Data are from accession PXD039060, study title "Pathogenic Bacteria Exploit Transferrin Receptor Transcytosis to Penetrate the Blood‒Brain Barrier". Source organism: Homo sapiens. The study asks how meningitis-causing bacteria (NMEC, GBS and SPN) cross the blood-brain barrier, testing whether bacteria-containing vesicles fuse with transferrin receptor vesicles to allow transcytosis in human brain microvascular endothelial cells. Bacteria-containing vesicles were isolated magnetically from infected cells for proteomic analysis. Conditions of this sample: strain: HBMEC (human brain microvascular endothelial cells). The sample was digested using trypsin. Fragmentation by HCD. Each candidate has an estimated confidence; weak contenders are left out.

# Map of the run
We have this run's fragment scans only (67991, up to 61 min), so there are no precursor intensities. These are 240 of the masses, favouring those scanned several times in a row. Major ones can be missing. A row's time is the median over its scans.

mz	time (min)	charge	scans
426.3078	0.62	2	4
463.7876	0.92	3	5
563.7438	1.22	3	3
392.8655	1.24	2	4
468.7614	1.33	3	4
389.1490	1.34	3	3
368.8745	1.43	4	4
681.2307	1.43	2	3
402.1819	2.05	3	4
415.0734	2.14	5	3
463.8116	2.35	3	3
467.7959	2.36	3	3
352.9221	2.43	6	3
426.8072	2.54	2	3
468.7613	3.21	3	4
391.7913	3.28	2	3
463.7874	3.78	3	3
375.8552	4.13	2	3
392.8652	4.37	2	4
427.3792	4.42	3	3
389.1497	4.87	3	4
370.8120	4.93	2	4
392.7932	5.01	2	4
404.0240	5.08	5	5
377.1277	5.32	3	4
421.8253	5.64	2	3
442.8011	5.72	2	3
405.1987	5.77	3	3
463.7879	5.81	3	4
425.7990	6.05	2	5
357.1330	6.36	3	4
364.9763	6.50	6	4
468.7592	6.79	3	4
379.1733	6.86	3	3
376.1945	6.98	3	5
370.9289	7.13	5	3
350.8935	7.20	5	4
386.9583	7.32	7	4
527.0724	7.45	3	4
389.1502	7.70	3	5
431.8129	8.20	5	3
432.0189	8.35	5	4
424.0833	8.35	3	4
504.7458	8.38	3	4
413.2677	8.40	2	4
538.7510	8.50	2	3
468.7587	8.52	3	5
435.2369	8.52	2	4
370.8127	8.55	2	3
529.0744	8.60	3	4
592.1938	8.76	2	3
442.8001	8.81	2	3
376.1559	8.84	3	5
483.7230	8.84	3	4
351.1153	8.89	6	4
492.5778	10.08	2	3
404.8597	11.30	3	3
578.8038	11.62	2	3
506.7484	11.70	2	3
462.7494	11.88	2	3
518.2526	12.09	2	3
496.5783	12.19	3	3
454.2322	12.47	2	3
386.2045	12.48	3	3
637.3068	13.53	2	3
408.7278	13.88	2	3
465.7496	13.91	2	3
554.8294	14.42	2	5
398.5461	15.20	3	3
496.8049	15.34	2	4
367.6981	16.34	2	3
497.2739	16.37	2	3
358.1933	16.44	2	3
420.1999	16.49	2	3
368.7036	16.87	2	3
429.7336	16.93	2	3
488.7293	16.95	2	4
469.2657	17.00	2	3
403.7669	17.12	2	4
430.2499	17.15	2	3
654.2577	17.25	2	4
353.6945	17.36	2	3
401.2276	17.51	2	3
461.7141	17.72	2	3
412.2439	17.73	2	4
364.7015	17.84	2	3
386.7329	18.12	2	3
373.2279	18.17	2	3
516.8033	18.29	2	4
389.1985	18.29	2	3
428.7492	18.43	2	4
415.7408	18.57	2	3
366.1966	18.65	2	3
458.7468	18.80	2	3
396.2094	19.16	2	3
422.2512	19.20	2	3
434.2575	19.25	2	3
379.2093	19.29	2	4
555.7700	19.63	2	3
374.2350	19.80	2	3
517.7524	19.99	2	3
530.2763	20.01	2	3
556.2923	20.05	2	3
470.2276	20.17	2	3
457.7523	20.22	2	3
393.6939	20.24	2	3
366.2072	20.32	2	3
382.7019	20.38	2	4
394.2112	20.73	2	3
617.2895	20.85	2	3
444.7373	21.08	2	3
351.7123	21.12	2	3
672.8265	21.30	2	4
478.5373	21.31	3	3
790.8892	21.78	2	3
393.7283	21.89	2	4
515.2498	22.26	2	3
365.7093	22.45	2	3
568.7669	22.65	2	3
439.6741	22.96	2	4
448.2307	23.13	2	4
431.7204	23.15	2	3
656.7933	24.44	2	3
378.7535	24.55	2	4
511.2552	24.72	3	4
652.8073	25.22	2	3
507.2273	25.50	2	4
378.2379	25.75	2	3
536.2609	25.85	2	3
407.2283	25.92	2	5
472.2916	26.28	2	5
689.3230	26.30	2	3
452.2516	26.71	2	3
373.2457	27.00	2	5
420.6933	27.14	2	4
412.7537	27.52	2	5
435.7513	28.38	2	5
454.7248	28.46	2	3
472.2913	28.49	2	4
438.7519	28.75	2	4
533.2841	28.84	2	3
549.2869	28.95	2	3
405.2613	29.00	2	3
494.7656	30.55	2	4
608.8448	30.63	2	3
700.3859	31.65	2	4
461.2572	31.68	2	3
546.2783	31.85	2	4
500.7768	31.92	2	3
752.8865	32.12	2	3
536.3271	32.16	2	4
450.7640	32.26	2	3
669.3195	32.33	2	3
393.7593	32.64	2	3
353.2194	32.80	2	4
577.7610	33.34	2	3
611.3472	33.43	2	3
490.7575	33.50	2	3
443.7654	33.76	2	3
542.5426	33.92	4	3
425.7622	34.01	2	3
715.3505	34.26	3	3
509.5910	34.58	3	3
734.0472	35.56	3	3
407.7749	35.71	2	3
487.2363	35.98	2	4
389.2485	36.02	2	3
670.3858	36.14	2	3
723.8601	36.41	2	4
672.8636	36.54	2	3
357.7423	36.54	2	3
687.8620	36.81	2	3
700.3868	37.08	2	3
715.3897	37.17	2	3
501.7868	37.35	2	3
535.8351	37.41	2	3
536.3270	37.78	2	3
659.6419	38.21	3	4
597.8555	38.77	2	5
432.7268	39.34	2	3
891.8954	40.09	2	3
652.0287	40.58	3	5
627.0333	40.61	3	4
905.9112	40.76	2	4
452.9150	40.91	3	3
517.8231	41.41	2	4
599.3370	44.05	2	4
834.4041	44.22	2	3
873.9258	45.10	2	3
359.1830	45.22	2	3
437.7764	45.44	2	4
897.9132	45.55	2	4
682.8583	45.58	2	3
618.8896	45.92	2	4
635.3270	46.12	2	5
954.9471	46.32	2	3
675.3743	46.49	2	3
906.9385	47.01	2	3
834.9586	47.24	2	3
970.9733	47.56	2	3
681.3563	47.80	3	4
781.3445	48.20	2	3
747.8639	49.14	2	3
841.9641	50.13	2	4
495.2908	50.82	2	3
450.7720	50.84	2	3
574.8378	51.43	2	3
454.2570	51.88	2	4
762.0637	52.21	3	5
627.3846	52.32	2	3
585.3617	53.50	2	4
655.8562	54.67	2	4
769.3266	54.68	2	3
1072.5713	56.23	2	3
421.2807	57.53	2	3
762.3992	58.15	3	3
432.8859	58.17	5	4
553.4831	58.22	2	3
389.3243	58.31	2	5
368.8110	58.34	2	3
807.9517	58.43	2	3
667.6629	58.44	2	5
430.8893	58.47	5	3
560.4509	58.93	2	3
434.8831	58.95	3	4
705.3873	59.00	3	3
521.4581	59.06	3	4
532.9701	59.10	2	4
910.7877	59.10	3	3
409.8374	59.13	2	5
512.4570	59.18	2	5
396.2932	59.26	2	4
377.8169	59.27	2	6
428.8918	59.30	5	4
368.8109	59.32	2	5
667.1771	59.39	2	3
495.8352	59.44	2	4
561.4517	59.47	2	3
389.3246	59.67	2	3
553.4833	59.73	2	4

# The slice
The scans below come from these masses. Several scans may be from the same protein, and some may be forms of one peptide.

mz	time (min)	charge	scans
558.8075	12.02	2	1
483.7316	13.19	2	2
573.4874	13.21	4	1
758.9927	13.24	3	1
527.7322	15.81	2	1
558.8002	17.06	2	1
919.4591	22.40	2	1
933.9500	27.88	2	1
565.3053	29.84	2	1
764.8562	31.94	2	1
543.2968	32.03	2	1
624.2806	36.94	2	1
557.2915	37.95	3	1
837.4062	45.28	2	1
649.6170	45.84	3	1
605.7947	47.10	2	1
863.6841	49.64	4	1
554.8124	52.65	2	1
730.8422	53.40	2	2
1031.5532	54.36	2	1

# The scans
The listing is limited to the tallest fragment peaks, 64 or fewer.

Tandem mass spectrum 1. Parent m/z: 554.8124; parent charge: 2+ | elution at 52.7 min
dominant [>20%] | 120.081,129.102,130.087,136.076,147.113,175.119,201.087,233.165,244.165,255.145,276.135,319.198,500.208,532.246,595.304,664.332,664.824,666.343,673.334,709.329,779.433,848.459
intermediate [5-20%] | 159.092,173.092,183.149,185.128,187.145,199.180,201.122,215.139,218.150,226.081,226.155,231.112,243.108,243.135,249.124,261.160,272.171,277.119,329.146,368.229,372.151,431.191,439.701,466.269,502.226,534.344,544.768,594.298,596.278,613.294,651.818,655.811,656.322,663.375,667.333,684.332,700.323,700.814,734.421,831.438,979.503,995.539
Peptide: IFNAEVLFR (firm, 99%)
From: Developmentally-regulated GTP-binding protein 2 (DRG2, P55039)
Peak assignments: y(1) 175.119, y(4) 534.344, y(5) 663.375, y(6) 734.421, y(7) 848.459, y(8) 995.539, b(2) 261.160, y(7)-NH3 831.438, a(2) 233.165, imm(F) 120.081

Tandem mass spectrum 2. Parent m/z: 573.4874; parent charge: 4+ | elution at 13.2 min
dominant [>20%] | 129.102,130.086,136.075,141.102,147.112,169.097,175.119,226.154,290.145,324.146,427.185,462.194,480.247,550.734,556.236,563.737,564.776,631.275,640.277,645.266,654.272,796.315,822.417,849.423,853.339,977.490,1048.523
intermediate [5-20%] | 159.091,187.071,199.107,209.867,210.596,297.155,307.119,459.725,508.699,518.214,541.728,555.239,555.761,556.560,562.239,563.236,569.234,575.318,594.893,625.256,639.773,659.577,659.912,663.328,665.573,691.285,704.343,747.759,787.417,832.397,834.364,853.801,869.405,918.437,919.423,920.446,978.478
Peptide: APKPDGPGGGPGGSHMGGNYGDDR with a calcium ion in place of two protons (+37.947 Da); the site is not settled (tentative, 40%)
From: RNA-binding protein FUS (FUS, P35637), if the peptide is right
Peak assignments: y(1) 175.119, y(2) 290.145, y(4) 462.194, y(5) 625.256, y(7) 796.315, y(8) 853.339, y(18) 3+ 563.236, y(21) 3+ 665.573, b(2) 169.097, b(15) 2+ 654.272, b(18) 3+ 518.214, b(19) 3+ 556.236, b(15)-H2O 2+ 645.266, a(2) 141.102, parent-NH3 4+ 569.234, imm(Y) 136.075

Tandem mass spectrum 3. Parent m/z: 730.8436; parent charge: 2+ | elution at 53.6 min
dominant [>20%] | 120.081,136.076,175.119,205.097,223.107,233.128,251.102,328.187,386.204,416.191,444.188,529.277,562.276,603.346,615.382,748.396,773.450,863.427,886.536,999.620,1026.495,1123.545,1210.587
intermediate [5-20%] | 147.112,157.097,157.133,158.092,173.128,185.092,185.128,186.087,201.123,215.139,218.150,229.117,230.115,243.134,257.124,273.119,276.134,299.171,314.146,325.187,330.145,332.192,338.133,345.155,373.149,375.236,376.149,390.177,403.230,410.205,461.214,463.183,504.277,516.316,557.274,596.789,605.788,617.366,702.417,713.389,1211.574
Peptide: SYSPYDMLESIR (firm, 99%)
From: Annexin A2 (ANXA2, P07355) (or a close relative)
Peak assignments: y(1) 175.119, y(3) 375.236, y(4) 504.277, y(5) 617.366, y(6) 748.396, y(7) 863.427, y(8) 1026.495, y(9) 1123.545, y(9) 2+ 562.276, y(10) 1210.587, y(10) 2+ 605.788, b(2) 251.102, b(3) 338.133, y(1)-NH3 158.092, y(10)-H2O 2+ 596.789, a(2) 223.107, internal PYD 376.149, internal SPYD 463.183, imm(Y) 136.076

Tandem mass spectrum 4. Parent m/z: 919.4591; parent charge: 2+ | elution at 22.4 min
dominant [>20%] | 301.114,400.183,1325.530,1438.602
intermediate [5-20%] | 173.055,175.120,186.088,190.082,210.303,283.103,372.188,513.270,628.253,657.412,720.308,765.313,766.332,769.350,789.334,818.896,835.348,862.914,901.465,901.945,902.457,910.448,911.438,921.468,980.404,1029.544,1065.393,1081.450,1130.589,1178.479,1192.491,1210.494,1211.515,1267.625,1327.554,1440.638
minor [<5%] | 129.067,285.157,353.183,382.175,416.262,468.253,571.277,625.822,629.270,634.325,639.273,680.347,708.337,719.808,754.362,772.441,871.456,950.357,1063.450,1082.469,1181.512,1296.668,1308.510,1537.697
Peptide: IAEQEHTQEDLQQLR (firm, 99%)
From: Microtubule-actin cross-linking factor 1, isoforms 1/2/3/4/5 (MACF1, Q9UPN3)
Peak assignments: y(1) 175.120, y(3) 416.262, y(5) 657.412, y(6) 772.441, y(7) 901.465, y(8) 1029.544, y(9) 1130.589, y(10) 1267.625, y(10) 2+ 634.325, y(14) 2+ 862.914, b(5) 571.277, b(6) 708.337, b(10) 1181.512, y(10)-NH3 2+ 625.822, y(12)-NH3 2+ 754.362, y(13)-NH3 2+ 818.896, b(11)-NH3 2+ 639.273, parent-H2O 2+ 910.448

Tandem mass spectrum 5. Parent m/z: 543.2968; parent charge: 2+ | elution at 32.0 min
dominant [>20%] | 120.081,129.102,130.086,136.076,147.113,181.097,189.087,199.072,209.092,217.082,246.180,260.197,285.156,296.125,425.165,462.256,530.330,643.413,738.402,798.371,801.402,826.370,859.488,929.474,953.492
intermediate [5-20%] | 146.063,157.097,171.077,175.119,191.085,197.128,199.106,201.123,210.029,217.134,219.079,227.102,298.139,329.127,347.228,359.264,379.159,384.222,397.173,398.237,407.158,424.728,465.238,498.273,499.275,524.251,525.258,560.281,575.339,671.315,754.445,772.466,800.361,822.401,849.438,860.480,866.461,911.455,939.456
Peptide: EPSEIGNLVK (firm, 99%)
From: Microtubule-actin cross-linking factor 1, isoforms 1/2/3/4/5 (MACF1, Q9UPN3)
Peak assignments: y(1) 147.113, y(2) 246.180, y(3) 359.264, y(5) 530.330, y(6) 643.413, y(8) 859.488, b(2) 227.102, y(1)-H2O 129.102, y(1)-NH3 130.086, y(7)-H2O 754.445, b(2)-H2O 209.092, b(3)-H2O 296.125, b(4)-H2O 425.165, b(8)-H2O 822.401, a(2) 199.106, internal IGN 285.156, internal GNLV 384.222, internal IGNL 398.237
Likely interfering peptide: MSQYLDSLK (2+), giving b(2) 219.079, y(2) 260.197, y(3) 347.228, y(4) 462.256, y(5) 575.339, y(6) 738.402, y(7) 866.461, y(8) 953.492

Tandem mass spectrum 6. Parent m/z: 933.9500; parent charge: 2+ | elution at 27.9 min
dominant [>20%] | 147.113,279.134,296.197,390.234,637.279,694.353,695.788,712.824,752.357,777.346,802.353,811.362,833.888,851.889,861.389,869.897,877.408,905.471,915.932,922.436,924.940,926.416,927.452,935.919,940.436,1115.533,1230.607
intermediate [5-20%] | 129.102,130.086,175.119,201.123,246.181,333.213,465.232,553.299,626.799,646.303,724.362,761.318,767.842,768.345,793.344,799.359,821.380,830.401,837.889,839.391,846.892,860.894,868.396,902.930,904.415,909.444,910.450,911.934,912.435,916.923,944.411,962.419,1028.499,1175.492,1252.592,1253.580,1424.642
Peptide: no reliable match

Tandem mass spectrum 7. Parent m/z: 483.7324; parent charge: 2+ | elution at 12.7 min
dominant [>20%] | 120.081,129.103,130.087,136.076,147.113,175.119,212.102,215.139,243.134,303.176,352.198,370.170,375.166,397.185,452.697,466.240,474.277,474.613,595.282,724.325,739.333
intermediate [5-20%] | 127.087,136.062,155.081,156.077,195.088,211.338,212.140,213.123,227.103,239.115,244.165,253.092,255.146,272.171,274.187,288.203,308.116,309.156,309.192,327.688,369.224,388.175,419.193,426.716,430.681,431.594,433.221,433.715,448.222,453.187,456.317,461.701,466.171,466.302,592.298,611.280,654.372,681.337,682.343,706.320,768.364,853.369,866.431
Peptide: LEEYEQR (good, 95%)
From: Microtubule-actin cross-linking factor 1, isoforms 1/2/3/4/5 (MACF1, Q9UPN3)
Peak assignments: y(1) 175.119, y(2) 303.176, y(4) 595.282, y(5) 724.325, y(6) 853.369, b(2) 243.134, y(5)-H2O 706.320, a(2) 215.139, imm(Y) 136.076

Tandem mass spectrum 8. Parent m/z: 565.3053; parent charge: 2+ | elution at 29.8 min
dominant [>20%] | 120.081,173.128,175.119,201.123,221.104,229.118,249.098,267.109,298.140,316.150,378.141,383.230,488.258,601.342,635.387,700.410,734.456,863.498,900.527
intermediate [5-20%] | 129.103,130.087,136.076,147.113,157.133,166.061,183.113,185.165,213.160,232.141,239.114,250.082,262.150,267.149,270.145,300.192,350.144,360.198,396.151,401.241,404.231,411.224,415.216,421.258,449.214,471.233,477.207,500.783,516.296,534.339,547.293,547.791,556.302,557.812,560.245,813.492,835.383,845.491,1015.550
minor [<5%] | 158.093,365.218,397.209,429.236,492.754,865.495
Peptide: EHEVTIFVR (firm, 99%)
From: ATP-citrate synthase (ACLY, P53396)
Peak assignments: y(1) 175.119, y(3) 421.258, y(4) 534.339, y(5) 635.387, y(6) 734.456, y(7) 863.498, y(8) 2+ 500.783, b(2) 267.109, b(3) 396.151, y(1)-NH3 158.093, y(3)-NH3 404.231, y(7)-H2O 845.491, b(2)-H2O 249.098, b(3)-H2O 378.141, b(4)-H2O 477.207, a(2) 239.114, parent-H2O 2+ 556.302, imm(F) 120.081
Likely interfering peptide: LDSIVIQQGR (2+), giving b(2) 229.118, y(2) 232.141, b(3) 316.150, y(3) 360.198, b(4) 429.236, y(4) 488.258, y(5) 601.342, y(6) 700.410, y(7) 813.492, y(8) 900.527, y(9) 1015.550

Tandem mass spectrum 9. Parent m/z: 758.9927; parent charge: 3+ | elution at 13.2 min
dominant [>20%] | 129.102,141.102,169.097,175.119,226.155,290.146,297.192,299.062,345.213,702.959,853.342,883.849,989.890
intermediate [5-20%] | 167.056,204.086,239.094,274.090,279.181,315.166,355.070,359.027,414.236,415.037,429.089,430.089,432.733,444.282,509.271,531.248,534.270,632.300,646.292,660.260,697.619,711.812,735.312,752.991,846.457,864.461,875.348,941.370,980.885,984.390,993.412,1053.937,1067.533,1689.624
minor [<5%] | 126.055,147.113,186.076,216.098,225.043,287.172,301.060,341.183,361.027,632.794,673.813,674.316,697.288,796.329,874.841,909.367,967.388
Peptide: APKPDGPGGGPGGSHMGGNYGDDR with a sodium ion in place of a proton (+21.982 Da) (unlocalised) (tentative, 40%)
From: RNA-binding protein FUS (FUS, P35637), if the peptide is right
Peak assignments: y(1) 175.119, y(2) 290.146, y(7) 796.329, y(8) 853.342, y(9) 984.390, y(20) 2+ 941.370, y(21) 2+ 989.890, y(21) 3+ 660.260, y(22) 2+ 1053.937, y(22) 3+ 702.959, y(23) 3+ 735.312, b(2) 169.097, b(3) 297.192, b(5) 531.248, b(15) 2+ 646.292, b(16) 2+ 711.812, b(22) 2+ 993.412, y(21)-H2O 2+ 980.885, b(3)-H2O 279.181, a(2) 141.102, parent-H2O 3+ 752.991, internal PK 226.155

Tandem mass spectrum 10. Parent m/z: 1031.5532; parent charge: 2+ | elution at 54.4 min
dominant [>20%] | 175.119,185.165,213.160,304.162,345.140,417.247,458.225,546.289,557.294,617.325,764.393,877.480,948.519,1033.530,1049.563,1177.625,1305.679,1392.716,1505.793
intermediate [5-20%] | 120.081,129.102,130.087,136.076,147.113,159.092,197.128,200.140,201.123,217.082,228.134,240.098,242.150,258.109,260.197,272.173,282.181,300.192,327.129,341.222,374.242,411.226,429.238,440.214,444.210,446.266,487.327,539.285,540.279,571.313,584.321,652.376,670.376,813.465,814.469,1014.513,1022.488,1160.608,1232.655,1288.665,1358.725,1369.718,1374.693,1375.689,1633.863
Peptide: VLSEQLSQQTALFAEIER (firm, 99%)
From: Microtubule-actin cross-linking factor 1, isoforms 1/2/3/4/5 (MACF1, Q9UPN3)
Peak assignments: y(1) 175.119, y(2) 304.162, y(3) 417.247, y(4) 546.289, y(5) 617.325, y(6) 764.393, y(7) 877.480, y(8) 948.519, y(9) 1049.563, y(10) 1177.625, y(11) 1305.679, y(12) 1392.716, y(13) 1505.793, y(14) 1633.863, b(2) 213.160, b(3) 300.192, b(4) 429.238, b(5) 557.294, b(6) 670.376, y(10)-NH3 1160.608, y(11)-NH3 1288.665, y(12)-H2O 1374.693, y(12)-NH3 1375.689, b(3)-H2O 282.181, b(4)-H2O 411.226, b(5)-H2O 539.285, a(2) 185.165, internal LS 201.123, internal SE 217.082, internal EQ-H2O 240.098, internal QL 242.150, internal EQ 258.109, internal SEQ-H2O 327.129, internal SEQ 345.140, internal LSEQ 458.225, imm(F) 120.081

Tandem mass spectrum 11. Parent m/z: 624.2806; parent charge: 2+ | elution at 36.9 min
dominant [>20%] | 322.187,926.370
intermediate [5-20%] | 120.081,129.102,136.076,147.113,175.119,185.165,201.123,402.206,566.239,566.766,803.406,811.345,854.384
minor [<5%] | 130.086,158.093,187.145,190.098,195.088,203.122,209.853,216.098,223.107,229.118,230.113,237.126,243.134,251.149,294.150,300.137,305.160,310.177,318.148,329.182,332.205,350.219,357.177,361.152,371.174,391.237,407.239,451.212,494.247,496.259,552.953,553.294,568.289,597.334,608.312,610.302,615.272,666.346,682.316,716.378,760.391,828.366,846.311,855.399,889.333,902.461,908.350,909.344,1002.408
Peptide: no peptide assigned

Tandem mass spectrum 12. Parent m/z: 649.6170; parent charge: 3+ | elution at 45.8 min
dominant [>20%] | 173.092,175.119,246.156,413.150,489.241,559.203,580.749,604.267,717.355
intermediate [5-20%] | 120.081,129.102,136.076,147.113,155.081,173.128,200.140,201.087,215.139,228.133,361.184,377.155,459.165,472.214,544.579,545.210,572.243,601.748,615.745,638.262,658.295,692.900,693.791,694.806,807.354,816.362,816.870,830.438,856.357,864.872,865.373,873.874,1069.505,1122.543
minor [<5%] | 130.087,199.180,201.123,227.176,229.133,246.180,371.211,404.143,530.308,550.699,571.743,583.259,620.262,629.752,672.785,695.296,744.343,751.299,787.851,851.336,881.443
Peptide: AEDGSVIDYELIDQDAR with a calcium ion in place of two protons (+37.947 Da) (unlocalised) (good, 90%)
From: Annexin A2 (ANXA2, P07355)
Peak assignments: y(1) 175.119, y(2) 246.156, y(3) 361.184, y(4) 489.241, y(5) 604.267, y(6) 717.355, y(7) 830.438, y(9) 1122.543, y(10) 2+ 638.262, y(11) 2+ 694.806, y(12) 2+ 744.343, y(13) 2+ 787.851, y(14) 2+ 816.362, y(14) 3+ 544.579, y(15) 2+ 873.874, b(2) 201.087, y(2)-NH3 229.133, y(4)-NH3 472.214, y(10)-NH3 2+ 629.752, y(14)-H2O 2+ 807.354, y(15)-H2O 2+ 864.872, y(15)-NH3 2+ 865.373, a(2) 173.092, internal LI-CO 199.180, internal LI 227.176, imm(Y) 136.076, y(14) 2+ iso1 816.870

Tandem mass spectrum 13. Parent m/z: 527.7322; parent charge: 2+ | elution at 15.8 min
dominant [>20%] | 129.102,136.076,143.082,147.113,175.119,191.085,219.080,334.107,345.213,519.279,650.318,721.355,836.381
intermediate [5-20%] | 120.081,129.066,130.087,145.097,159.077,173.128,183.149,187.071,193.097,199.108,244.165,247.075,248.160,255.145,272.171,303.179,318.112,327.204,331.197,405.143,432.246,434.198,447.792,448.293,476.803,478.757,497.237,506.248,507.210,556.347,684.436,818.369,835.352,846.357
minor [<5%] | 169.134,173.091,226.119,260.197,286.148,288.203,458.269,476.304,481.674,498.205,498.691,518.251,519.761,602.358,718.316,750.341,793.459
Peptide: SMDAMSSPTK (firm, 99%)
From: Microtubule-actin cross-linking factor 1, isoforms 1/2/3/4/5 (MACF1, Q9UPN3)
Peak assignments: y(1) 147.113, y(2) 248.160, y(3) 345.213, y(4) 432.246, y(5) 519.279, y(6) 650.318, y(7) 721.355, y(8) 836.381, b(2) 219.080, b(3) 334.107, b(4) 405.143, y(1)-H2O 129.102, y(1)-NH3 130.087, y(3)-H2O 327.204, y(8)-H2O 818.369, a(2) 191.085, internal DA-CO 159.077, internal DA 187.071, internal PT 199.108, internal MD 247.075, internal MDA 318.112

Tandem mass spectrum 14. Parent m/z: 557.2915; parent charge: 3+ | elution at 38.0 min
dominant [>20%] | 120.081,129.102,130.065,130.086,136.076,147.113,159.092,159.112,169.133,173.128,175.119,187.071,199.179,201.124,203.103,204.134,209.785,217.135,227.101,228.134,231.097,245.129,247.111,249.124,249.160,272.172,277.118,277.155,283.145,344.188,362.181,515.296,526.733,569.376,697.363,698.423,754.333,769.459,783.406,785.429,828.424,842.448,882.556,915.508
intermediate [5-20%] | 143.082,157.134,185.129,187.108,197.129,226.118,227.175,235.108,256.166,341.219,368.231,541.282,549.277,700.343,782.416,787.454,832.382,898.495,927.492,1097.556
Peptide: AALMSVADTLGTAHSPK (fair, 80%)
From: Probable E3 ubiquitin-protein ligase IRF2BPL (IRF2BPL, Q9H1B7), if the peptide is right
Peak assignments: y(1) 147.113, y(7) 697.363, y(11) 1097.556, b(2) 143.082, b(3) 256.166, y(1)-H2O 129.102, y(1)-NH3 130.086, y(4)-NH3 2+ 226.118

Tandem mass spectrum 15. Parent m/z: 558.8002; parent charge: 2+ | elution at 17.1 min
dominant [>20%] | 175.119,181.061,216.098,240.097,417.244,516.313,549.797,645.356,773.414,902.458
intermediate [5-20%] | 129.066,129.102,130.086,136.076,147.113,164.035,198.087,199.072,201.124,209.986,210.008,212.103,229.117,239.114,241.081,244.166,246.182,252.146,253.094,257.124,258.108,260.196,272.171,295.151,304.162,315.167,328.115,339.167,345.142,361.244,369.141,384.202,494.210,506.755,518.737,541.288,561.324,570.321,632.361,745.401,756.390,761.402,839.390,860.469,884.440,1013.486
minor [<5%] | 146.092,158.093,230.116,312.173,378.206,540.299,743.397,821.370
Peptide: QQVEAAETIK (firm, 99%)
From: Microtubule-actin cross-linking factor 1, isoforms 1/2/3/4/5 (MACF1, Q9UPN3)
Peak assignments: y(1) 147.113, y(2) 260.196, y(3) 361.244, y(5) 561.324, y(6) 632.361, y(7) 761.402, y(8) 860.469, b(2) 257.124, y(1)-H2O 129.102, y(1)-NH3 130.086, y(7)-H2O 743.397, b(2)-H2O 239.114, b(2)-NH3 240.097, b(3)-NH3 339.167, b(8)-H2O 839.390, parent-H2O 2+ 549.797

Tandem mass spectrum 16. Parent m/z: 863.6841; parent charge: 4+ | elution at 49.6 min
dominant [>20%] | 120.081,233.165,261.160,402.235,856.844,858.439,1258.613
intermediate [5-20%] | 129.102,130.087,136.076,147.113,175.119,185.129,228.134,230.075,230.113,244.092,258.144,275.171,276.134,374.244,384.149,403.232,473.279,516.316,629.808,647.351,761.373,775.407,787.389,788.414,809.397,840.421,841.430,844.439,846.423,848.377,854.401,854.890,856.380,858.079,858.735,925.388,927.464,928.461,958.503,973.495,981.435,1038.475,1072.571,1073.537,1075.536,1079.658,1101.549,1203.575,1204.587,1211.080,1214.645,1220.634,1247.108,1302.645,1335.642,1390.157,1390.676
Peptide: FILATQSAQAFLDQHGHNLTPEEQQMLQQK (good, 90%)
From: Microtubule-actin cross-linking factor 1, isoforms 1/2/3/4/5 (MACF1, Q9UPN3)
Peak assignments: y(1) 147.113, y(2) 275.171, y(3) 403.232, y(4) 516.316, y(5) 647.351, y(6) 775.407, y(10) 1258.613, y(10) 2+ 629.808, y(20) 2+ 1211.080, b(2) 261.160, b(3) 374.244, y(1)-H2O 129.102, y(1)-NH3 130.087, y(2)-NH3 258.144, a(2) 233.165, internal LA 185.129, internal NL 228.134, internal TQ 230.113, internal DQ 244.092, imm(F) 120.081

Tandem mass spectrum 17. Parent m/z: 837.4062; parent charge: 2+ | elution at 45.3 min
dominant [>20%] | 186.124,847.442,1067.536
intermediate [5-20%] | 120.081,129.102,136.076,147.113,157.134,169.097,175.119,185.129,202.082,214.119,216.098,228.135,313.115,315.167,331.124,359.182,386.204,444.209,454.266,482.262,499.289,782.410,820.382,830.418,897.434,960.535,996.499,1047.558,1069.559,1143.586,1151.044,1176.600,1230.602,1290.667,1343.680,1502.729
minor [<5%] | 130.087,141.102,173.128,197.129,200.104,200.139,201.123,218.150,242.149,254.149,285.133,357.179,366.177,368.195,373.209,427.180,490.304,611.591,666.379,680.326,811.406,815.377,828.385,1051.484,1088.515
Peptide: no peptide assigned

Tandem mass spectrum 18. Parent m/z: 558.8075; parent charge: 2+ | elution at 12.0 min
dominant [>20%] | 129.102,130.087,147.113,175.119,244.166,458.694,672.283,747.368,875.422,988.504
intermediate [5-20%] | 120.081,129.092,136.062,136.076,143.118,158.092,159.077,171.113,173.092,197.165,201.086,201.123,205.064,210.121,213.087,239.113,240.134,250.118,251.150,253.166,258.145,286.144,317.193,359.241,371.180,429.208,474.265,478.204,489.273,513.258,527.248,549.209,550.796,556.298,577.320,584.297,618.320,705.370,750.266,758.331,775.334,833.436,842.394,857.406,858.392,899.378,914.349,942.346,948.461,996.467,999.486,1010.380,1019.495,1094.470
Peptide: KIQEELNSR (firm, 99%)
From: Microtubule-actin cross-linking factor 1, isoforms 1/2/3/4/5 (MACF1, Q9UPN3)
Peak assignments: y(1) 175.119, y(4) 489.273, y(5) 618.320, y(6) 747.368, y(7) 875.422, y(8) 988.504, y(1)-NH3 158.092, y(7)-H2O 857.406, y(7)-NH3 858.392, y(7)-H2O 2+ 429.208

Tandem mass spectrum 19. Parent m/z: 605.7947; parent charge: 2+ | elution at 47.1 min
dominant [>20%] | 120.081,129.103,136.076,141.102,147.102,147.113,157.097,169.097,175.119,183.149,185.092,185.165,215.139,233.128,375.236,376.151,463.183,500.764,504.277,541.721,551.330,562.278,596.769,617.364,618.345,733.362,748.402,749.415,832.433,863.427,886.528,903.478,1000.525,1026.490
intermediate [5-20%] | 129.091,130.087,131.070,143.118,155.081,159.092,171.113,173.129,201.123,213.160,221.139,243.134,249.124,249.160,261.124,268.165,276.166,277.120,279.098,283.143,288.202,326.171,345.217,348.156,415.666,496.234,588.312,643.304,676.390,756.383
Against scan 3, the neutral mass is about 250.10 Da lighter. The peaks in common include that scan's y(1), y(3), y(4), y(5), y(6), y(7), y(8) and y(9) 2+.
Peptide: SPYDMLESIR (firm, 99%)
From: Annexin A2 (ANXA2, P07355) (or a close relative)
Peak assignments: y(1) 175.119, y(2) 288.202, y(3) 375.236, y(4) 504.277, y(5) 617.364, y(6) 748.402, y(7) 863.427, y(8) 1026.490, y(9) 2+ 562.278, b(2) 185.092, b(3) 348.156, b(4) 463.183, a(2) 157.097, internal SI-CO 173.129, internal SI 201.123, internal LE-CO 215.139, internal PY-CO 233.128, internal LE 243.134, internal PY 261.124, internal YD 279.098, internal PYD 376.151, imm(Y) 136.076

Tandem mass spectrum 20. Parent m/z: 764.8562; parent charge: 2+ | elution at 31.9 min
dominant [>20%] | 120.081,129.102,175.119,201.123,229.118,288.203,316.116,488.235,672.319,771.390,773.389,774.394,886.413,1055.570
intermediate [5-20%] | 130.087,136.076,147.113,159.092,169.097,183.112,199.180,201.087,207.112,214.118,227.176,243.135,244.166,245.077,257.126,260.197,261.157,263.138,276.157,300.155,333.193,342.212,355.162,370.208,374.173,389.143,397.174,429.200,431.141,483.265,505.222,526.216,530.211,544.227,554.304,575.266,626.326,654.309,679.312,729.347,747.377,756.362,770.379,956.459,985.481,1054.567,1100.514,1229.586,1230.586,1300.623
Peptide: LDAEDVDVPSPDEK (firm, 99%)
From: Microtubule-actin cross-linking factor 1, isoforms 1/2/3/4/5 (MACF1, Q9UPN3)
Peak assignments: y(1) 147.113, y(2) 276.157, y(4) 488.235, y(5) 575.266, y(6) 672.319, y(7) 771.390, y(8) 886.413, y(9) 985.481, y(10) 1100.514, b(2) 229.118, b(3) 300.155, b(4) 429.200, b(5) 544.227, y(1)-H2O 129.102, y(1)-NH3 130.087, y(6)-H2O 654.309, b(5)-H2O 526.216, a(2) 201.123, internal DAE 316.116, internal PSPD 397.174, internal DAED 431.141

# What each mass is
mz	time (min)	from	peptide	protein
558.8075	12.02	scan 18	KIQEELNSR	MACF1
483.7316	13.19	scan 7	LEEYEQR	MACF1
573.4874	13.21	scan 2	APKPDGPGGGPGGSHMGGNYGDDR with a calcium ion in place of two protons (+37.947 Da); the site is not settled (only a guess)	FUS, if the peptide is right
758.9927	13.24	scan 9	APKPDGPGGGPGGSHMGGNYGDDR and a sodium ion in place of a proton (+21.982 Da), position not fixed by the fragments (only a guess)	FUS, if the peptide is right
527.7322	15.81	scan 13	SMDAMSSPTK	MACF1
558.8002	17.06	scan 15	QQVEAAETIK	MACF1
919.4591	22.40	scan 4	IAEQEHTQEDLQQLR	MACF1
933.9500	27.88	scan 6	unlabelled	-
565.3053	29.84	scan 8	EHEVTIFVR	ACLY
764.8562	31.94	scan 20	LDAEDVDVPSPDEK	MACF1
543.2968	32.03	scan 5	EPSEIGNLVK	MACF1
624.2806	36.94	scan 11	unlabelled	-
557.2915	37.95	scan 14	AALMSVADTLGTAHSPK (uncertain)	IRF2BPL, if the peptide is right
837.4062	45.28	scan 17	unlabelled	-
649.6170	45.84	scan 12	AEDGSVIDYELIDQDAR, carrying a calcium ion in place of two protons (+37.947 Da) at an undetermined site	ANXA2
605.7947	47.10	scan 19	SPYDMLESIR	ANXA2 (or a close relative)
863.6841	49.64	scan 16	FILATQSAQAFLDQHGHNLTPEEQQMLQQK	MACF1
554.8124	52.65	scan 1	IFNAEVLFR	DRG2
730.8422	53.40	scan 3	SYSPYDMLESIR	ANXA2 (or a close relative)
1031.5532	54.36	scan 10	VLSEQLSQQTALFAEIER	MACF1

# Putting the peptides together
- Scans 3, 12 and 19: 3 peptides of Annexin A2 (ANXA2, P07355). These scans cover residues 180-196 and 234-245 of its 339 residues. 2 of the peptides could also come from a close relative.
- Scans 4, 5, 7, 10, 13, 15, 16, 18 and 20: 9 peptides of Microtubule-actin cross-linking factor 1, isoforms 1/2/3/4/5 (MACF1, Q9UPN3). These scans cover residues 271-284, 1060-1066, 1091-1105, 1311-1328, 3826-3855, 3961-3970, 4490-4499, 4549-4557 and 6042-6051 of its 7388 residues.